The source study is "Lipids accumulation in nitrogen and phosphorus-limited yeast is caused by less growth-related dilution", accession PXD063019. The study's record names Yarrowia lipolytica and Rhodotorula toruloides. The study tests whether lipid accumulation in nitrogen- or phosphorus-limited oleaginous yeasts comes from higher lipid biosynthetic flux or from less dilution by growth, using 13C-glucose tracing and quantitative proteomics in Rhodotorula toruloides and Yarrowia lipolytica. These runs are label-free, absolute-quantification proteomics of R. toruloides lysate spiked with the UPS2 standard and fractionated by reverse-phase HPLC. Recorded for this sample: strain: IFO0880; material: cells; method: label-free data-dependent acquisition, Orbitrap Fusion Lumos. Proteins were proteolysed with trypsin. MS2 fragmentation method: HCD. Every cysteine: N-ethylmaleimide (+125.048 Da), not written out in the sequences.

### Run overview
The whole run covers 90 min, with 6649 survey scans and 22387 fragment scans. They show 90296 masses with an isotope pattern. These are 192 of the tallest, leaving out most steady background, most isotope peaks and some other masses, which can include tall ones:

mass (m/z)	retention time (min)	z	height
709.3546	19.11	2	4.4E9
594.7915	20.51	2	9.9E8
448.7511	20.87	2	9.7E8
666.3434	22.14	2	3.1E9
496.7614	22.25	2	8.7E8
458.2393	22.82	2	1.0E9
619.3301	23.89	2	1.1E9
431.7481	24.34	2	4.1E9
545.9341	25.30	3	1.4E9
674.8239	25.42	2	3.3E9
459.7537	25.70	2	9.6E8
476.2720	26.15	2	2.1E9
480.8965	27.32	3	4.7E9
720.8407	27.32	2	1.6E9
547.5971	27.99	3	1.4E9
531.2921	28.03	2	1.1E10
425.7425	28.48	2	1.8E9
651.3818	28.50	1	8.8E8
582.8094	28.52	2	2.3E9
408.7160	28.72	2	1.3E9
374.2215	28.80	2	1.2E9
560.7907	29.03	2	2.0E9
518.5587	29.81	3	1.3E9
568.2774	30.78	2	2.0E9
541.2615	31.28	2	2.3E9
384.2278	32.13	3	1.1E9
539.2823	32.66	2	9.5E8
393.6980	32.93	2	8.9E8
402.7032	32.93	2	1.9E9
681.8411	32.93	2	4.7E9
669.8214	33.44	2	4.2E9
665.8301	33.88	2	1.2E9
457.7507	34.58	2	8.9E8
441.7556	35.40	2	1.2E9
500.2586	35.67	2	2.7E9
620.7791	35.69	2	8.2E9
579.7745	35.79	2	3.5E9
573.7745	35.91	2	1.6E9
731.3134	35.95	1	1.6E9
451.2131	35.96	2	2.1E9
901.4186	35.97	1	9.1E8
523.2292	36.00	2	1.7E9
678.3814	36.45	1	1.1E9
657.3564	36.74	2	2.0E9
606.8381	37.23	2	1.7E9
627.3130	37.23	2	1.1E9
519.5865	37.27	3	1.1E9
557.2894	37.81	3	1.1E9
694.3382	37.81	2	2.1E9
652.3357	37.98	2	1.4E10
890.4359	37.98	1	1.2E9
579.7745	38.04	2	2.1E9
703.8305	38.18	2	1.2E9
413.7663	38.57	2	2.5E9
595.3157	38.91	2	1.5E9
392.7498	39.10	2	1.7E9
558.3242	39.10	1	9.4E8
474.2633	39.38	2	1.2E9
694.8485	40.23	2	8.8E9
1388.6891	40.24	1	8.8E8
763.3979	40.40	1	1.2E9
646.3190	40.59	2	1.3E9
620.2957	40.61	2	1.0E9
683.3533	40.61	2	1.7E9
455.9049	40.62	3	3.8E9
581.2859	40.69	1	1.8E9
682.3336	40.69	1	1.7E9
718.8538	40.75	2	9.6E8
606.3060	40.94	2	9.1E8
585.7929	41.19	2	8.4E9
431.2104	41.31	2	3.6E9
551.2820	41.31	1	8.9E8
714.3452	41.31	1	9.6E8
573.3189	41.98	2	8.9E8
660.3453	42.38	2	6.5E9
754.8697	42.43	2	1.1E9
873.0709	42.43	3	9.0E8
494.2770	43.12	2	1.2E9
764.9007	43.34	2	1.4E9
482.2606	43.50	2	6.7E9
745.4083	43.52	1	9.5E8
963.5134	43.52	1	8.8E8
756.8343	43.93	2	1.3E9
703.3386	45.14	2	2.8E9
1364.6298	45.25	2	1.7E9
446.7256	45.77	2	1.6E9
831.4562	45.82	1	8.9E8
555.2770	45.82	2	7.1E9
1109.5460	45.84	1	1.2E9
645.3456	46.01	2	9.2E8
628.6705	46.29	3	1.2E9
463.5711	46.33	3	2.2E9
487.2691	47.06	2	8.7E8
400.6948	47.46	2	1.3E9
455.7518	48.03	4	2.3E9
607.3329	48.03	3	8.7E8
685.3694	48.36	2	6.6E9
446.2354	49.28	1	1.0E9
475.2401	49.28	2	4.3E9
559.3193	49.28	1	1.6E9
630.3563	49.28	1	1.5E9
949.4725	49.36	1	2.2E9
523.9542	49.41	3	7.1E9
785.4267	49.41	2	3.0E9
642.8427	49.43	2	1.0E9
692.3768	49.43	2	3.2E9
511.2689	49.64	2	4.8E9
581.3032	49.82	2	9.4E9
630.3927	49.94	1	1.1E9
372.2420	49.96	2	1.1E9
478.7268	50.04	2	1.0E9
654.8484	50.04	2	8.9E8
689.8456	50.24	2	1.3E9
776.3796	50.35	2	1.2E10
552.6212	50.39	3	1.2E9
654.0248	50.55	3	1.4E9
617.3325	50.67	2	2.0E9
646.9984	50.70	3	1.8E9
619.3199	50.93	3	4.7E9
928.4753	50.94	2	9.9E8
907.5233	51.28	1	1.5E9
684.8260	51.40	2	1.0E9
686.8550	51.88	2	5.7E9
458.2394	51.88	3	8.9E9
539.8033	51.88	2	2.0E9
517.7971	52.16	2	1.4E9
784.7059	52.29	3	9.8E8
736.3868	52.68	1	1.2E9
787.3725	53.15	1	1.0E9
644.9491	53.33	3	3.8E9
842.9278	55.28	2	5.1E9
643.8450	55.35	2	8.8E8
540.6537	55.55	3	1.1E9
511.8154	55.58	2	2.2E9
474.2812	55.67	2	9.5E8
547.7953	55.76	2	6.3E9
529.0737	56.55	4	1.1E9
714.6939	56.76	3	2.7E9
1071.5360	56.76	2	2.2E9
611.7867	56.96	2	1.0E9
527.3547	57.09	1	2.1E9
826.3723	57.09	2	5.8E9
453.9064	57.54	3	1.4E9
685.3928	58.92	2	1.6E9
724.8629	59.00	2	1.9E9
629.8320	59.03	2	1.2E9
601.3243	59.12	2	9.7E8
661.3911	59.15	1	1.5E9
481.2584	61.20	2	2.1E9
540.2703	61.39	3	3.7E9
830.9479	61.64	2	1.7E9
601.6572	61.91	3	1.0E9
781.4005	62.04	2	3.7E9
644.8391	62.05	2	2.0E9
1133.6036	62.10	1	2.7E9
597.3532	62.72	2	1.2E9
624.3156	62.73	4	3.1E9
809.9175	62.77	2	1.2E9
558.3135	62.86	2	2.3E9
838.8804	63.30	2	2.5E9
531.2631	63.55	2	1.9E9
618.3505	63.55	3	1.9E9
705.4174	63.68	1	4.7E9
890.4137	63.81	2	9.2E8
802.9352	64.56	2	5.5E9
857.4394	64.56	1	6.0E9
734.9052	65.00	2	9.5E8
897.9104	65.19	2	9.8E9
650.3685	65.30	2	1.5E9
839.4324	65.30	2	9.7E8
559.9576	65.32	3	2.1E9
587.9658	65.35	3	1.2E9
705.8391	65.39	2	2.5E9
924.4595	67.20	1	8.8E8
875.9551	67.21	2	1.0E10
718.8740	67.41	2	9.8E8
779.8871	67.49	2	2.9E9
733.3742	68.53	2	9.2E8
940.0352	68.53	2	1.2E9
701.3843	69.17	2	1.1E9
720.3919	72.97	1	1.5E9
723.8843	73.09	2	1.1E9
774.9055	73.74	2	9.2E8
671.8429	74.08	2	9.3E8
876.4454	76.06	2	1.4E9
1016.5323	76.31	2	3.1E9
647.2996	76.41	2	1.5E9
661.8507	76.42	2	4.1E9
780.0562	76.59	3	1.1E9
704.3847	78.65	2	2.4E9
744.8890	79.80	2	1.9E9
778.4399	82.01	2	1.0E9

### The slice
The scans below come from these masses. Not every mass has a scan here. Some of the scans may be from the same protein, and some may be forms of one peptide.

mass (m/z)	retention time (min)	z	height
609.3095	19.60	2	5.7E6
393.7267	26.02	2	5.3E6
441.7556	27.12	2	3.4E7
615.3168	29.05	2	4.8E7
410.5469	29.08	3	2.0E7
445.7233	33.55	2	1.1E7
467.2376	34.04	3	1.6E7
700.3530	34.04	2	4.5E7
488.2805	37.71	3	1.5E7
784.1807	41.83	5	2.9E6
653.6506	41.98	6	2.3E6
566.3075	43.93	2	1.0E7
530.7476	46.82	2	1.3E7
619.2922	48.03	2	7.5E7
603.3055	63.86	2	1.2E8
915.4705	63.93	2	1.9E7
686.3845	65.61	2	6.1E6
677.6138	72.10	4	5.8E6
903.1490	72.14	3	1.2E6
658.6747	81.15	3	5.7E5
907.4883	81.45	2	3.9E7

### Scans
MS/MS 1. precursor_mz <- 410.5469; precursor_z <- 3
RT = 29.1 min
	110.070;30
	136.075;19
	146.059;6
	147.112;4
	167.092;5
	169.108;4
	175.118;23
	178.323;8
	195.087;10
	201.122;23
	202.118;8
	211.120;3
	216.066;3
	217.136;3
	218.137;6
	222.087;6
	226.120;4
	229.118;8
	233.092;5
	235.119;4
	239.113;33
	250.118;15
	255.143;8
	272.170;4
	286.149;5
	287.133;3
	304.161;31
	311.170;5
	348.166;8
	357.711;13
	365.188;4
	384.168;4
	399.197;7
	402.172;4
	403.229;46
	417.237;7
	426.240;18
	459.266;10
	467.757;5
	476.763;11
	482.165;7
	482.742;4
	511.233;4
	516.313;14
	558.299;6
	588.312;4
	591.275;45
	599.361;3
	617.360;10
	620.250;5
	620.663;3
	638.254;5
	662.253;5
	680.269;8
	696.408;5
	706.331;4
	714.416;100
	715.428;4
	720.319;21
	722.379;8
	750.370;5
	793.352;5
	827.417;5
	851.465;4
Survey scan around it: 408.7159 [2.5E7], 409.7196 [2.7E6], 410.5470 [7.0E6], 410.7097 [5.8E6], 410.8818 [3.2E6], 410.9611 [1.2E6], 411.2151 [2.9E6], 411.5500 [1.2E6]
Best candidate: NYTHPTLVER
Reliability: 0.99
Protein: Ste24 endopeptidase (FGENESH: predicted gene_9.482, A0A0K3CLG8)
Explained peaks: 110.07: immonium H; 136.08: immonium Y; 175.12: y1; 201.12: int(VE-CO); 202.12: y3²⁺; 211.12: int(TH-CO); 229.12: int(VE); 235.12: int(HP); 239.11: int(TH); 250.12: a2; 286.15: y2-H2O; 287.13: y2-NH3; 304.16: y2; 357.71: y6²⁺; 403.23: y3; 417.24: y7-H2O²⁺; 426.24: y7²⁺; 467.76: y8-H2O²⁺; 476.76: y8²⁺; 516.31: y4; 558.30: y9²⁺; 617.36: y5; 696.41: y6-H2O; 714.42: y6; 851.47: y7

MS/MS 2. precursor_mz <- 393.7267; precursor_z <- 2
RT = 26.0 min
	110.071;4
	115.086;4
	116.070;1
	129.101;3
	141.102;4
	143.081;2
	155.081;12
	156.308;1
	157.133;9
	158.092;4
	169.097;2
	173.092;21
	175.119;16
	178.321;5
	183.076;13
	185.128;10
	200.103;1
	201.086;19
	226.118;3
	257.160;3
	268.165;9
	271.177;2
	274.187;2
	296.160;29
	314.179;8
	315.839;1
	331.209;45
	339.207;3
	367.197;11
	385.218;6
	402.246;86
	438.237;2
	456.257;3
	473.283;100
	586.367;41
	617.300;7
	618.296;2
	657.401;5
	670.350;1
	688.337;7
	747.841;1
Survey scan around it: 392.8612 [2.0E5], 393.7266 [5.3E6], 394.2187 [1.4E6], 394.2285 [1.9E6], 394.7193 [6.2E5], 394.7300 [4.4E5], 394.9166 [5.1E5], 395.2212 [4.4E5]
Best candidate: EALAAGVR
Reliability: 0.99
Protein: PRP1 splicing factor, N-terminal-domain containing protein (FGENESH: predicted gene_11.152, A0A0K3CMW4)
Explained peaks: 115.09: int(AA-CO); 143.08: int(AA); 157.13: int(AL-CO); 158.09: y1-NH3; 173.09: a2; 175.12: y1; 183.08: b2-H2O; 185.13: int(AL); 200.10: int(AAG); 201.09: b2; 257.16: y2-NH3; 274.19: y2; 296.16: b3-H2O; 314.18: y3-NH3; 331.21: y3; 367.20: b4-H2O; 402.25: y4; 438.24: b5-H2O; 456.26: y5-NH3; 473.28: y5; 586.37: y6; 657.40: y7

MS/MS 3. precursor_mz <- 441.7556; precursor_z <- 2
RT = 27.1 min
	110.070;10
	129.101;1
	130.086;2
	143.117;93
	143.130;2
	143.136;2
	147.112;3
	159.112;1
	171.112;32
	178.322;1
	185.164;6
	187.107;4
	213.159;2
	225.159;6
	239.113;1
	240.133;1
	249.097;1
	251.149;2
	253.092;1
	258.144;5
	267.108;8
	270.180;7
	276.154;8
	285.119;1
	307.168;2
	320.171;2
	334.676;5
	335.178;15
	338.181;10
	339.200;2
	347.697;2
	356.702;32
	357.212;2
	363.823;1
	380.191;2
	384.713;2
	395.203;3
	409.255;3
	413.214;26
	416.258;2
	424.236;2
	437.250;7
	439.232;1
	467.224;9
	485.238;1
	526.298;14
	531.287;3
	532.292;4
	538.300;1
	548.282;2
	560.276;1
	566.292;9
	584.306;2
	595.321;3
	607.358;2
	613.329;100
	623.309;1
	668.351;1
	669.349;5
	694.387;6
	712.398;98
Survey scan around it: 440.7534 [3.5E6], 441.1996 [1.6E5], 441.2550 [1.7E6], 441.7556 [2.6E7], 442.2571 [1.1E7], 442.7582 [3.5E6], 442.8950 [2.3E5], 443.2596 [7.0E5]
Best candidate: GLVSIHEK
Reliability: 0.99
Protein: Ste24 endopeptidase (FGENESH: predicted gene_9.482, A0A0K3CLG8)
Explained peaks: 110.07: immonium H; 129.10: y1-H2O; 130.09: y1-NH3; 143.12: a2; 147.11: y1; 159.11: int(VS-CO); 171.11: b2; 185.16: int(LV-CO); 187.11: int(VS); 213.16: int(LV); 239.11: int(HE-CO); 249.10: int(HE-H2O); 251.15: int(IH); 258.14: y2-H2O; 267.11: int(HE); 270.18: b3; 276.15: y2; 307.17: y5²⁺; 320.17: int(SIH-H2O); 338.18: int(SIH); 339.20: b4-H2O; 347.70: y6-H2O²⁺; 356.70: y6²⁺; 357.21: b4; 380.19: int(IHE); 395.20: y3-H2O; 413.21: y3; 437.25: int(VSIH); 467.22: int(SIHE); 526.30: y4; 595.32: y5-H2O; 607.36: b6; 613.33: y5; 694.39: y6-H2O; 712.40: y6

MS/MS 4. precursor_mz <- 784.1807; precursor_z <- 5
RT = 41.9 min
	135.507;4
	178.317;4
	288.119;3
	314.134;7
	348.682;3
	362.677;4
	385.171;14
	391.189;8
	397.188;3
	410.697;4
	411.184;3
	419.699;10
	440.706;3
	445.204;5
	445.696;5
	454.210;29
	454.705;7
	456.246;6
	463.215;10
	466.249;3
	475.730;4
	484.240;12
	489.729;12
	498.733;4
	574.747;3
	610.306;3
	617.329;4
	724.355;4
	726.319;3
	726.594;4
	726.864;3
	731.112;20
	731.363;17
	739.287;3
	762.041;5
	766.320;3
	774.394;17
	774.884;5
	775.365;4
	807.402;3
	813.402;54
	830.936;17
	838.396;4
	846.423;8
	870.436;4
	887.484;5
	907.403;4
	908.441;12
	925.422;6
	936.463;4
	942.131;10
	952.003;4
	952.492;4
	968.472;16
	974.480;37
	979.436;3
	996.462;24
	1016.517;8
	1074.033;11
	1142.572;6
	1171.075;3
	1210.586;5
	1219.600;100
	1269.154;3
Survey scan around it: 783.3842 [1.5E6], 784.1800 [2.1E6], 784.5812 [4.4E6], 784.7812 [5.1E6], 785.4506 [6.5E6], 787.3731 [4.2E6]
Best candidate: RHTASGNGGSAPTDAVPGHDEEILSSSRPVSTEGSGQLR
Reliability: 0.99
Protein: Mesa protein (FGENESH: predicted gene_2.238, A0A0K3C8L6)
Explained peaks: 288.12: int(TDA); 314.13: int(PTD); 362.68: b7²⁺; 385.17: int(APTD); 391.19: b8²⁺; 410.70: b9-H2O²⁺; 411.18: b9-NH3²⁺; 419.70: b9²⁺; 454.21: b10-H2O²⁺; 454.71: b10-NH3²⁺; 463.22: b10²⁺; 466.25: b4; 484.24: int(PTDAV); 489.73: b11-H2O²⁺; 498.73: b11²⁺; 610.31: b6; 617.33: y6; 724.36: b7; 762.04: y21³⁺; 774.39: y15²⁺; 813.40: y23³⁺; 830.94: y16²⁺; 838.40: b9; 846.42: y24³⁺; 887.48: y17²⁺; 907.40: b10-H2O; 908.44: y26³⁺; 925.42: b10; 942.13: y27³⁺; 952.00: y18²⁺; 968.47: a11; 974.48: y28³⁺; 979.44: b11-NH3; 996.46: b11; 1016.52: y19²⁺; 1074.03: y20²⁺; 1142.57: y21²⁺; 1171.08: y22²⁺; 1219.60: y23²⁺

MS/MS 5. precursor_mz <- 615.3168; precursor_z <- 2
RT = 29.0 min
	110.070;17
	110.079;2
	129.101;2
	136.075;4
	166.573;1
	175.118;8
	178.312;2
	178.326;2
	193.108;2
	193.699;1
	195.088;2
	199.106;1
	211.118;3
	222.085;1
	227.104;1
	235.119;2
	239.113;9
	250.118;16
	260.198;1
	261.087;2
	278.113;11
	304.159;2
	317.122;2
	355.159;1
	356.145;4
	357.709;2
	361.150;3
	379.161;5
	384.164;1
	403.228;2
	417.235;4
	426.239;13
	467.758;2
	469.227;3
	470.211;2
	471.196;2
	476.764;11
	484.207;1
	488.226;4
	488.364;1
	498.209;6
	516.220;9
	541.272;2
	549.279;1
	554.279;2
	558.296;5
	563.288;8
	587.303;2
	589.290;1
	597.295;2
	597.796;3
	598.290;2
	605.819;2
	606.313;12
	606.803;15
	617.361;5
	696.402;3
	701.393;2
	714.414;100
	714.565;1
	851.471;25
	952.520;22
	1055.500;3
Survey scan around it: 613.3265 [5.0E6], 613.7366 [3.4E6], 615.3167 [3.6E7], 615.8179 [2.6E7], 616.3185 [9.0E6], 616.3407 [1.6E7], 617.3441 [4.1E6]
The same neutral mass as scan 1, at another charge and at about the same time. Shared peaks include that scan's y3, y5, y6, y6²⁺, y7, y7²⁺, y8²⁺ and y9²⁺.
Best candidate: NYTHPTLVER
Reliability: 0.99
Protein: Ste24 endopeptidase (FGENESH: predicted gene_9.482, A0A0K3CLG8)
Explained peaks: 110.07: immonium H; 136.08: immonium Y; 175.12: y1; 199.11: int(PT); 211.12: int(TH-CO); 235.12: int(HP); 239.11: int(TH); 250.12: a2; 261.09: b2-NH3; 278.11: b2; 304.16: y2; 357.71: y6²⁺; 361.15: b3-H2O; 379.16: b3; 403.23: y3; 417.24: y7-H2O²⁺; 426.24: y7²⁺; 467.76: y8-H2O²⁺; 476.76: y8²⁺; 488.23: a4; 498.21: b4-H2O; 516.22: b4; 558.30: y9²⁺; 606.31: prec-H2O²⁺; 606.80: prec-NH3²⁺; 617.36: y5; 696.40: y6-H2O; 714.41: y6; 851.47: y7; 952.52: y8

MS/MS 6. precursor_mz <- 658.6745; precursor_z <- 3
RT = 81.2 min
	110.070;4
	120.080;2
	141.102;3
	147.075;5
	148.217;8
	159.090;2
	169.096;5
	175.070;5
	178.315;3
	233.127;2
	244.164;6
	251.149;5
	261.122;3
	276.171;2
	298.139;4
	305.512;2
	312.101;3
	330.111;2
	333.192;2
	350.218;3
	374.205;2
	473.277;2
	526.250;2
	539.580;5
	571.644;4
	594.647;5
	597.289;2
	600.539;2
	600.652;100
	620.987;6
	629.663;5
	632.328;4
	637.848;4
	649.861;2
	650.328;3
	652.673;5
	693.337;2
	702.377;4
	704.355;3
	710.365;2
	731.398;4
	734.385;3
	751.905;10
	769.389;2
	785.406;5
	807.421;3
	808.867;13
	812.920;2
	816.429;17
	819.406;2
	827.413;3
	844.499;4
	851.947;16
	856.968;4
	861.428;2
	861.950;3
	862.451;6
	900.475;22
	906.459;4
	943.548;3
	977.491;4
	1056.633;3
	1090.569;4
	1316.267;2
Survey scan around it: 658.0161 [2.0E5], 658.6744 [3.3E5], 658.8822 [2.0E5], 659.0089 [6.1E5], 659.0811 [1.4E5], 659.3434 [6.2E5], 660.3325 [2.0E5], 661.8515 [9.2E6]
Best candidate: SSPAEVEAILAHELGHWK
Reliability: 0.99
Protein: Ste24 endopeptidase (FGENESH: predicted gene_9.482, A0A0K3CLG8)
Explained peaks: 110.07: immonium H; 147.08: a2; 159.09: immonium W; 175.07: b2; 298.14: int(PAE); 333.19: y2; 526.25: int(PAEVE); 597.29: int(PAEVEA); 600.65: y16³⁺; 629.66: y17³⁺; 637.85: y11²⁺; 652.67: prec-H2O³⁺; 702.38: y12²⁺; 751.91: y13²⁺; 769.39: y6; 807.42: y14-H2O²⁺; 816.43: y14²⁺; 851.95: y15²⁺; 900.48: y16²⁺; 906.46: y7; 977.49: y8; 1090.57: y9

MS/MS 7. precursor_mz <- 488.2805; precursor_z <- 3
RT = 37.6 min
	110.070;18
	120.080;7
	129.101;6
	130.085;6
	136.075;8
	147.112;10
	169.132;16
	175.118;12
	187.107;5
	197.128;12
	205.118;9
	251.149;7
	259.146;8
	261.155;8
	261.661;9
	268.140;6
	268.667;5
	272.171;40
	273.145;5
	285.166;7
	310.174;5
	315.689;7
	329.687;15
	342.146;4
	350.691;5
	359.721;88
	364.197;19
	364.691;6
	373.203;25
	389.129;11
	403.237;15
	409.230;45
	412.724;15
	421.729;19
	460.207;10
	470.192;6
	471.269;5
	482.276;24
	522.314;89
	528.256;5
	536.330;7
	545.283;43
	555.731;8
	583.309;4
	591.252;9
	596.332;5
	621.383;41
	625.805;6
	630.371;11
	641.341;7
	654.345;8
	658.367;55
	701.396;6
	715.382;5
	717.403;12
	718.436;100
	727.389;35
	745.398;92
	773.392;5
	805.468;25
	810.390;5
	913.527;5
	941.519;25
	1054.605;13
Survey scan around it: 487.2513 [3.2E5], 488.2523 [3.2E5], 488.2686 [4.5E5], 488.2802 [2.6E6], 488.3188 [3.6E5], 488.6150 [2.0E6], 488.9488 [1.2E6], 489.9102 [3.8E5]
Best candidate: QRPYLSPVLHPR
Reliability: 0.99
Protein: Ste24 endopeptidase (FGENESH: predicted gene_9.482, A0A0K3CLG8)
Explained peaks: 110.07: immonium H; 136.08: immonium Y; 169.13: int(PV-CO); 175.12: y1; 197.13: int(PV); 205.12: y3²⁺; 251.15: int(LH); 261.66: y4²⁺; 268.14: b2-NH3; 272.17: y2; 273.15: b4²⁺; 285.17: b2; 329.69: b5²⁺; 359.72: y6²⁺; 364.20: b6-H2O²⁺; 364.69: b6-NH3²⁺; 373.20: b6²⁺; 403.24: y7²⁺; 409.23: y3; 412.72: b7-H2O²⁺; 421.73: b7²⁺; 482.28: prec-H2O³⁺; 522.31: y4; 528.26: b4-NH3; 545.28: b4; 596.33: b10²⁺; 621.38: y5; 630.37: a5; 641.34: b5-NH3; 658.37: b5; 717.40: a6; 718.44: y6; 727.39: b6-H2O; 745.40: b6; 805.47: y7; 913.53: a8; 941.52: b8; 1054.61: b9

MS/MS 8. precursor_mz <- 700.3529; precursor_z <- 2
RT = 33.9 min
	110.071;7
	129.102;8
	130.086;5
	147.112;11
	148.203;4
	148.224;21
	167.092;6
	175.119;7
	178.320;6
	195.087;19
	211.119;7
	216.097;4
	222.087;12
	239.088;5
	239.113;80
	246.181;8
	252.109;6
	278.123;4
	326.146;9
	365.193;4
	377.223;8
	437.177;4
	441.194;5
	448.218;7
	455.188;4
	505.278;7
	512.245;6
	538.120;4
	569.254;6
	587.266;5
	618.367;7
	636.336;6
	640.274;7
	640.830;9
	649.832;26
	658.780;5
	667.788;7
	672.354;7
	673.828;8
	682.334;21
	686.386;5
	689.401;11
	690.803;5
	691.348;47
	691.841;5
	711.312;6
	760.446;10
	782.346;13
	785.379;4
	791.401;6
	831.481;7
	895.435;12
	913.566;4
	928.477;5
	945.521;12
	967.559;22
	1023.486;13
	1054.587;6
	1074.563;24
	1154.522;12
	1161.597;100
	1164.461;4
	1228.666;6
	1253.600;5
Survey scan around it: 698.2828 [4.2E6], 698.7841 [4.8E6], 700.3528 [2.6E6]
Best candidate: THSENAAALQMVK
Reliability: 0.99
Protein: PRP1 splicing factor, N-terminal-domain containing protein (FGENESH: predicted gene_11.152, A0A0K3CMW4)
Explained peaks: 110.07: immonium H; 129.10: y1-H2O; 130.09: y1-NH3; 147.11: y1; 211.12: a2; 239.11: b2; 246.18: y2; 326.15: b3; 377.22: y3; 437.18: b4-H2O; 448.22: b9²⁺; 455.19: b4; 505.28: y4; 512.25: b10²⁺; 569.25: b11-NH3²⁺; 618.37: y5; 640.27: b6; 640.83: y12-H2O²⁺; 649.83: y12²⁺; 689.40: y6; 691.35: prec-H2O²⁺; 691.84: prec-NH3²⁺; 711.31: b7; 760.45: y7; 782.35: b8; 831.48: y8; 895.44: b9; 928.48: y9-NH3; 945.52: y9; 1023.49: b10; 1074.56: y10; 1154.52: b11; 1161.60: y11; 1253.60: b12

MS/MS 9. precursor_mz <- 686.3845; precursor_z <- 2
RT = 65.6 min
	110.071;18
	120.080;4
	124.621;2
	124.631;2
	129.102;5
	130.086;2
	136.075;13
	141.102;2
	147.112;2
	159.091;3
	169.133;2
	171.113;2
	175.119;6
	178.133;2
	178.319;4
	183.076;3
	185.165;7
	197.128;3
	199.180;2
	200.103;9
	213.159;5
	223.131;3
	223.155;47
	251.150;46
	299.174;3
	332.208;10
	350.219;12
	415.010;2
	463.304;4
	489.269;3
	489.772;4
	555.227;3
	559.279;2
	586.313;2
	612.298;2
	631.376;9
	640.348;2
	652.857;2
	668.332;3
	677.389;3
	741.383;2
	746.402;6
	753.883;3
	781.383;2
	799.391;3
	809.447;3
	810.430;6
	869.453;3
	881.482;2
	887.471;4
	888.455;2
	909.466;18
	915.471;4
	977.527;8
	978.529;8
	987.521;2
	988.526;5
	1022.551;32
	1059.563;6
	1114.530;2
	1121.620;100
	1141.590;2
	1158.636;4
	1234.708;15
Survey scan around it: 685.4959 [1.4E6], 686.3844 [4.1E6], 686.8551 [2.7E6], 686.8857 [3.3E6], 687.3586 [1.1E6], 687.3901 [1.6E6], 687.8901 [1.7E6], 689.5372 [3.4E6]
Best candidate: HIVLYDTLLER
Reliability: 0.99
Protein: Ste24 endopeptidase (FGENESH: predicted gene_9.482, A0A0K3CLG8)
Explained peaks: 110.07: immonium H; 136.08: immonium Y; 175.12: y1; 185.17: int(IV-CO); 213.16: int(IV); 223.16: a2; 251.15: b2; 332.21: b3-H2O; 350.22: b3; 463.30: b4; 631.38: y5; 746.40: y6; 909.47: y7; 1022.55: y8; 1121.62: y9; 1234.71: y10

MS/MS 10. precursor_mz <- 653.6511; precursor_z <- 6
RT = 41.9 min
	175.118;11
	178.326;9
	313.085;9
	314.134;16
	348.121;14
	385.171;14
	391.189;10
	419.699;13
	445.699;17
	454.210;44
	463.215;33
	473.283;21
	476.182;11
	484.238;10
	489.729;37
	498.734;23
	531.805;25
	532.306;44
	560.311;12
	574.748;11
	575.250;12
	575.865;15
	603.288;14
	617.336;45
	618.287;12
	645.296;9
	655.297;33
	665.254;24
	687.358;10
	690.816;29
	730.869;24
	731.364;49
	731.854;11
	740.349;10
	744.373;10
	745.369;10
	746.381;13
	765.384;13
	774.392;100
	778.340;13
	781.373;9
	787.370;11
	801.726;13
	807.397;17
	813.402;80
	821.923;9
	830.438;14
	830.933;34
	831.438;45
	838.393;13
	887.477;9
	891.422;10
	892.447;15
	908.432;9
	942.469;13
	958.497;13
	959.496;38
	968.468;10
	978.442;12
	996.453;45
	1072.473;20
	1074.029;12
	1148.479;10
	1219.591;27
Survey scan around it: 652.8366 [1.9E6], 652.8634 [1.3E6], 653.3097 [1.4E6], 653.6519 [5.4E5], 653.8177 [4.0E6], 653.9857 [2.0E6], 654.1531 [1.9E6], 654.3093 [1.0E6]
Same neutral mass as scan 4, at another charge and at about the same time. Shared peaks include scan 4's b11²⁺, y6, y15²⁺, y16²⁺, y17²⁺, y20²⁺, y23²⁺ and y23³⁺.
Best candidate: RHTASGNGGSAPTDAVPGHDEEILSSSRPVSTEGSGQLR
Reliability: 0.99
Protein: Mesa protein (FGENESH: predicted gene_2.238, A0A0K3C8L6)
Explained peaks: 175.12: y1; 314.13: int(PTD); 385.17: int(APTD); 391.19: b8²⁺; 419.70: b9²⁺; 454.21: b10-H2O²⁺; 463.22: b10²⁺; 473.28: y4; 484.24: int(PTDAV); 489.73: b11-H2O²⁺; 498.73: b11²⁺; 560.31: y5; 617.34: y6; 655.30: b14²⁺; 665.25: int(PGHDEE); 687.36: y13²⁺; 690.82: b15²⁺; 730.87: y14²⁺; 740.35: b16²⁺; 746.38: y7; 765.38: y15-H2O²⁺; 774.39: y15²⁺; 781.37: b8; 813.40: y23³⁺; 821.92: y16-H2O²⁺; 830.93: y16²⁺; 831.44: y16²⁺ iso1; 838.39: b9; 887.48: y17²⁺; 968.47: a11; 978.44: b11-H2O; 996.45: b11; 1072.47: b22²⁺; 1074.03: y20²⁺; 1219.59: y23²⁺

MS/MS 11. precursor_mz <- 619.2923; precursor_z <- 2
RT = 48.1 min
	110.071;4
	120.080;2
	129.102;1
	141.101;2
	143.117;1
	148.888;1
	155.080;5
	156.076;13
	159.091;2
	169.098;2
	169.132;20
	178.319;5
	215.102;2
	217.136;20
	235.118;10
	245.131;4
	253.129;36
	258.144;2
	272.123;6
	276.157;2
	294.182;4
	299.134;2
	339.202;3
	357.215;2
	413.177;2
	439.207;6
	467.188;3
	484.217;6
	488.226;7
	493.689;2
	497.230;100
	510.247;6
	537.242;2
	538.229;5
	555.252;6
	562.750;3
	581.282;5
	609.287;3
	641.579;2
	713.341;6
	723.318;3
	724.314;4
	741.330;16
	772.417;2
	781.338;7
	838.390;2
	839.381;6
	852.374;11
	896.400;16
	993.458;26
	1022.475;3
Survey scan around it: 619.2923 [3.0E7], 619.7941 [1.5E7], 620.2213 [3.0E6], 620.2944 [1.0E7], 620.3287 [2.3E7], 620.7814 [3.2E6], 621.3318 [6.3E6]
Best candidate: VDGLAGDFADEK via the M+1 peak
Reliability: 0.90
Protein: Proteophosphoglycan ppg4 (AAT19DRAFT_8374, A0A2T0AH28)
Explained peaks: 120.08: immonium F; 129.10: y1-H2O; 215.10: b2; 258.14: y2-H2O; 272.12: b3; 276.16: y2; 609.29: y5; 724.31: y6; 781.34: y7; 852.37: y8; 1022.48: y10

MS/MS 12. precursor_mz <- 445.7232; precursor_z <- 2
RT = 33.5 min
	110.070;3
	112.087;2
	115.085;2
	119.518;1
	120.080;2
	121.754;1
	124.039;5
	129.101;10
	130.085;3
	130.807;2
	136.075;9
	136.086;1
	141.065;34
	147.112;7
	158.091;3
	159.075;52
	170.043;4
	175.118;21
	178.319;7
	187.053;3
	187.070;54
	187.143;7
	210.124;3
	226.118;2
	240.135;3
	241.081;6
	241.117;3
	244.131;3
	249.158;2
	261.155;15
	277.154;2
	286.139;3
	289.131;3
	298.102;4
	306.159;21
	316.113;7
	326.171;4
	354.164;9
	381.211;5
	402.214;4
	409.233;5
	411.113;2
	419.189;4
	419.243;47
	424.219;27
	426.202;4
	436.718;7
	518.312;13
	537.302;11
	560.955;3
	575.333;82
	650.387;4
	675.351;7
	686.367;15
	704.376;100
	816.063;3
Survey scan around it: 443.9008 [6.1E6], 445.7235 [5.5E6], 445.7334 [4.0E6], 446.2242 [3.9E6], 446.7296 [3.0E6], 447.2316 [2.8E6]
Best candidate: GEEGVLMR
Reliability: 0.99
Protein: Uncharacterized protein (FGENESH: predicted gene_12.69, A0A0K3CM61)
Explained peaks: 112.09: immonium R-NH3; 158.09: y1-NH3; 159.08: a2; 175.12: y1; 187.07: b2; 286.14: int(EGV); 289.13: y2-NH3; 298.10: b3-H2O; 306.16: y2; 316.11: b3; 402.21: y3-NH3; 419.24: y3; 436.72: prec-H2O²⁺; 518.31: y4; 575.33: y5; 686.37: y6-H2O; 704.38: y6

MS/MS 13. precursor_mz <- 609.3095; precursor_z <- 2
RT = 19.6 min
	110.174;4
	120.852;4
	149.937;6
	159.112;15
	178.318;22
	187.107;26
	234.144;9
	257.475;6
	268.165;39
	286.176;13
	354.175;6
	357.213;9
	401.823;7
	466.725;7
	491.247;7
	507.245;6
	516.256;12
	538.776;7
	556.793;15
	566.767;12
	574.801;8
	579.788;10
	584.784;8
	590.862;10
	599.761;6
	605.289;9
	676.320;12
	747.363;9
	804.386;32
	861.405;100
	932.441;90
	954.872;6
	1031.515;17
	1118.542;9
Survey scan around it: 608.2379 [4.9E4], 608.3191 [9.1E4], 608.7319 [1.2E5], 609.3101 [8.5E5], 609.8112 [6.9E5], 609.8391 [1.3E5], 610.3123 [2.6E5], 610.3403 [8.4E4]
Best candidate: VSVAGGAANGAESK
Reliability: 0.99
Protein: dolichyl-phosphate beta-glucosyltransferase (FGENESH: predicted gene_18.36, A0A0K3CPG7)
Explained peaks: 159.11: a2; 187.11: b2; 234.14: y2; 268.17: b3-H2O; 286.18: b3; 357.21: b4; 466.73: y11²⁺; 491.25: y5; 516.26: y12²⁺; 605.29: y6; 676.32: y7; 747.36: y8; 804.39: y9; 861.41: y10; 932.44: y11; 1031.52: y12; 1118.54: y13

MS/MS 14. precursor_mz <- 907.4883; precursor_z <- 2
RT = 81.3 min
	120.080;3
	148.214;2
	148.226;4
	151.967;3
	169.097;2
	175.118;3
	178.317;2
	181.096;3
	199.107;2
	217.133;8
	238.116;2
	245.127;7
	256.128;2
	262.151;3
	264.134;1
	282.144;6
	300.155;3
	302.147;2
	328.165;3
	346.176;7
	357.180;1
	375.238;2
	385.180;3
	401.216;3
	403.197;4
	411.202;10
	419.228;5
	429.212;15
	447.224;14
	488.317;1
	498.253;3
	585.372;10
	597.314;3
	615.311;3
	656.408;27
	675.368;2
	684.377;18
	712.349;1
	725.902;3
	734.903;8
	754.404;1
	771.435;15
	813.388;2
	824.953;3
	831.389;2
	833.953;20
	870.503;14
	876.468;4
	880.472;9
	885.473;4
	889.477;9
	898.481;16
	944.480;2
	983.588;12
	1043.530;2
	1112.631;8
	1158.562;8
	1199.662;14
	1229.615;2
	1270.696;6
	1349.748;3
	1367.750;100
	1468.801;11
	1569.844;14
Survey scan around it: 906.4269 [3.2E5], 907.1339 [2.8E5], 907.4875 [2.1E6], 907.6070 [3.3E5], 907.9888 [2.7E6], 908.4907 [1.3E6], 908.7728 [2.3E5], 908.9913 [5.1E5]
Best candidate: FPTTPASELVDAPILSR
Reliability: 0.99
Protein: Uncharacterized protein (FGENESH: predicted gene_12.69, A0A0K3CM61)
Explained peaks: 120.08: immonium F; 169.10: int(PA); 175.12: y1; 181.10: int(PT-H2O); 199.11: int(PT); 217.13: a2; 238.12: int(PAS-H2O); 245.13: b2; 256.13: int(PAS); 262.15: y2; 282.14: int(PTT-H2O); 300.16: int(PTT); 328.17: b3-H2O; 346.18: b3; 375.24: y3; 419.23: a4; 429.21: b4-H2O; 447.22: b4; 488.32: y4; 498.25: int(PASEL); 585.37: y5; 615.31: b6; 656.41: y6; 675.37: y13-H2O²⁺; 684.38: y13²⁺; 725.90: y14-H2O²⁺; 734.90: y14²⁺; 754.40: y7-NH3; 771.44: y7; 824.95: y16-H2O²⁺; 831.39: b8; 833.95: y16²⁺; 870.50: y8; 898.48: prec-H2O²⁺; 944.48: b9; 983.59: y9; 1043.53: b10; 1112.63: y10; 1158.56: b11; 1199.66: y11; 1229.62: b12; 1270.70: y12; 1349.75: y13-H2O; 1367.75: y13; 1468.80: y14; 1569.84: y15

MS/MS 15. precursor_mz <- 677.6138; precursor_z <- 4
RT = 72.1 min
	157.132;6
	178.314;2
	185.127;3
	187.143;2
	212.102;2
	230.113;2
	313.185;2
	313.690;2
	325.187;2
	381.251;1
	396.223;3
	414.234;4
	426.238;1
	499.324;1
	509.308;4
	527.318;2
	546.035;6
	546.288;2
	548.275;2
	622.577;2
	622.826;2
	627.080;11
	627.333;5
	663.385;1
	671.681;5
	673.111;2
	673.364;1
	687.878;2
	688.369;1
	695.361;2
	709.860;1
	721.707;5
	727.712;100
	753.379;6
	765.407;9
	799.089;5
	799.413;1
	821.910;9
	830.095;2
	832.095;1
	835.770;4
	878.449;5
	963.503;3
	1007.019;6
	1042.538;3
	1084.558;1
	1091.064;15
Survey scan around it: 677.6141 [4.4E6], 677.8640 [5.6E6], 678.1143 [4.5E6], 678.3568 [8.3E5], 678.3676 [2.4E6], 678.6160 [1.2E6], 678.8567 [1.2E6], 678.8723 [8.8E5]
Best candidate: ALQTLPASGLLHSYSVWQEPRPTR
Reliability: 0.99
Protein: PRP1 splicing factor, N-terminal-domain containing protein (FGENESH: predicted gene_11.152, A0A0K3CMW4)
Explained peaks: 157.13: a2; 185.13: b2; 212.10: int(QT-H2O); 230.11: int(QT); 313.19: b3; 313.69: y5²⁺; 396.22: b4-H2O; 414.23: b4; 426.24: int(PASGL); 499.32: a5; 509.31: b5-H2O; 527.32: b5; 548.28: y13³⁺; 671.68: y17³⁺; 673.11: prec-H2O⁴⁺; 673.36: prec-H2O⁴⁺ iso1; 695.36: y18³⁺; 709.86: y11²⁺; 727.71: y19³⁺; 753.38: y12²⁺; 765.41: y20³⁺; 799.09: y21³⁺; 821.91: y13²⁺; 878.45: y14²⁺; 963.50: y16²⁺; 1007.02: y17²⁺; 1042.54: y18²⁺; 1091.06: y19²⁺

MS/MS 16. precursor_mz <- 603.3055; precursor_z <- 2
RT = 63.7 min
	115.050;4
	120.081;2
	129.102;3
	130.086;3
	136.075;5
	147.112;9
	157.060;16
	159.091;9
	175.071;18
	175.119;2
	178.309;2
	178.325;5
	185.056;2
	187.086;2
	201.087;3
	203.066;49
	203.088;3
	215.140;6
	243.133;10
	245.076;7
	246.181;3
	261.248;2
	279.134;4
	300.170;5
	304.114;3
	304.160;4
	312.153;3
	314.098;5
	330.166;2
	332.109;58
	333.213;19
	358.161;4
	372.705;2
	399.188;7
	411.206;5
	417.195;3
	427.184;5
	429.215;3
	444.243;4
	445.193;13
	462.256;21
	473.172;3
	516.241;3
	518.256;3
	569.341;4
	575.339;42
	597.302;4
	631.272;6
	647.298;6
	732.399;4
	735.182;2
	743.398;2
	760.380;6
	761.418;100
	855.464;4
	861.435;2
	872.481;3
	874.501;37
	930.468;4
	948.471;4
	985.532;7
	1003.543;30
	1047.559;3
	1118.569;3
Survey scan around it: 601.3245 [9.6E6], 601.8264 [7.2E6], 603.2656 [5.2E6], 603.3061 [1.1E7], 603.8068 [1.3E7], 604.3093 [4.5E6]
Best candidate: SDELWLESVK
Reliability: 0.99
Protein: PRP1 splicing factor, N-terminal-domain containing protein (FGENESH: predicted gene_11.152, A0A0K3CMW4)
Explained peaks: 129.10: y1-H2O; 130.09: y1-NH3; 147.11: y1; 159.09: immonium W; 175.07: a2; 185.06: b2-H2O; 203.07: b2; 215.14: int(EL-CO); 243.13: int(EL); 245.08: int(DE); 246.18: y2; 300.17: int(LW); 304.11: a3; 312.15: int(LES-H2O); 314.10: b3-H2O; 330.17: int(LES); 332.11: b3; 333.21: y3; 358.16: int(DEL); 417.20: a4; 427.18: b4-H2O; 429.22: int(ELW); 444.24: y4-H2O; 445.19: b4; 462.26: y4; 516.24: int(WLES); 575.34: y5; 631.27: b5; 761.42: y6; 874.50: y7; 985.53: y8-H2O; 1003.54: y8; 1118.57: y9

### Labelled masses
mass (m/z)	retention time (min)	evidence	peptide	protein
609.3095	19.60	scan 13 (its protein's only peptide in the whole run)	VSVAGGAANGAESK	dolichyl-phosphate beta-glucosyltransferase (A0A0K3CPG7) (rests on one peptide)
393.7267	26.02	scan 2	EALAAGVR	PRP1 splicing factor, N-terminal-domain containing protein (A0A0K3CMW4)
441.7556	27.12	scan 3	GLVSIHEK	Ste24 endopeptidase (A0A0K3CLG8)
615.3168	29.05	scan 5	NYTHPTLVER	Ste24 endopeptidase (A0A0K3CLG8)
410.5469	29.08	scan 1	NYTHPTLVER	Ste24 endopeptidase (A0A0K3CLG8)
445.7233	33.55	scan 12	GEEGVLMR	Uncharacterized protein (A0A0K3CM61)
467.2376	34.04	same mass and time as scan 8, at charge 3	THSENAAALQMVK	PRP1 splicing factor, N-terminal-domain containing protein (A0A0K3CMW4)
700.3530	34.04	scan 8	THSENAAALQMVK	PRP1 splicing factor, N-terminal-domain containing protein (A0A0K3CMW4)
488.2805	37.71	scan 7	QRPYLSPVLHPR	Ste24 endopeptidase (A0A0K3CLG8)
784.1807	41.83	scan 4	RHTASGNGGSAPTDAVPGHDEEILSSSRPVSTEGSGQLR	Mesa protein (A0A0K3C8L6)
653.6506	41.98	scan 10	RHTASGNGGSAPTDAVPGHDEEILSSSRPVSTEGSGQLR	Mesa protein (A0A0K3C8L6)
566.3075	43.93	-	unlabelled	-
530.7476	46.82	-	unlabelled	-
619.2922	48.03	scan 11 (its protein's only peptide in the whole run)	VDGLAGDFADEK via the M+1 peak	Proteophosphoglycan ppg4 (A0A2T0AH28) (rests on one peptide)
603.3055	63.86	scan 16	SDELWLESVK	PRP1 splicing factor, N-terminal-domain containing protein (A0A0K3CMW4)
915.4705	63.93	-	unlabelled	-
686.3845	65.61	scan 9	HIVLYDTLLER	Ste24 endopeptidase (A0A0K3CLG8)
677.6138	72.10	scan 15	ALQTLPASGLLHSYSVWQEPRPTR	PRP1 splicing factor, N-terminal-domain containing protein (A0A0K3CMW4)
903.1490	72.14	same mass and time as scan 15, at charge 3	ALQTLPASGLLHSYSVWQEPRPTR	PRP1 splicing factor, N-terminal-domain containing protein (A0A0K3CMW4)
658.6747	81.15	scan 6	SSPAEVEAILAHELGHWK	Ste24 endopeptidase (A0A0K3CLG8)
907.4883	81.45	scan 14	FPTTPASELVDAPILSR	Uncharacterized protein (A0A0K3CM61)

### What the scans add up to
- Scans 1, 3, 5, 6, 7 and 9: 5 peptides of Ste24 endopeptidase (FGENESH: predicted gene_9.482, A0A0K3CLG8). These scans cover residues 41-52, 320-348, 463-470 and 485-494 of its 510 residues.
- Scans 2, 8, 15 and 16: 4 peptides of PRP1 splicing factor, N-terminal-domain containing protein (FGENESH: predicted gene_11.152, A0A0K3CMW4). These scans cover residues 653-665, 698-705, 744-753 and 770-793 of its 906 residues.
- Scans 12 and 14: 2 peptides of Uncharacterized protein (FGENESH: predicted gene_12.69, A0A0K3CM61). These scans cover residues 73-80 and 156-172 of its 406 residues.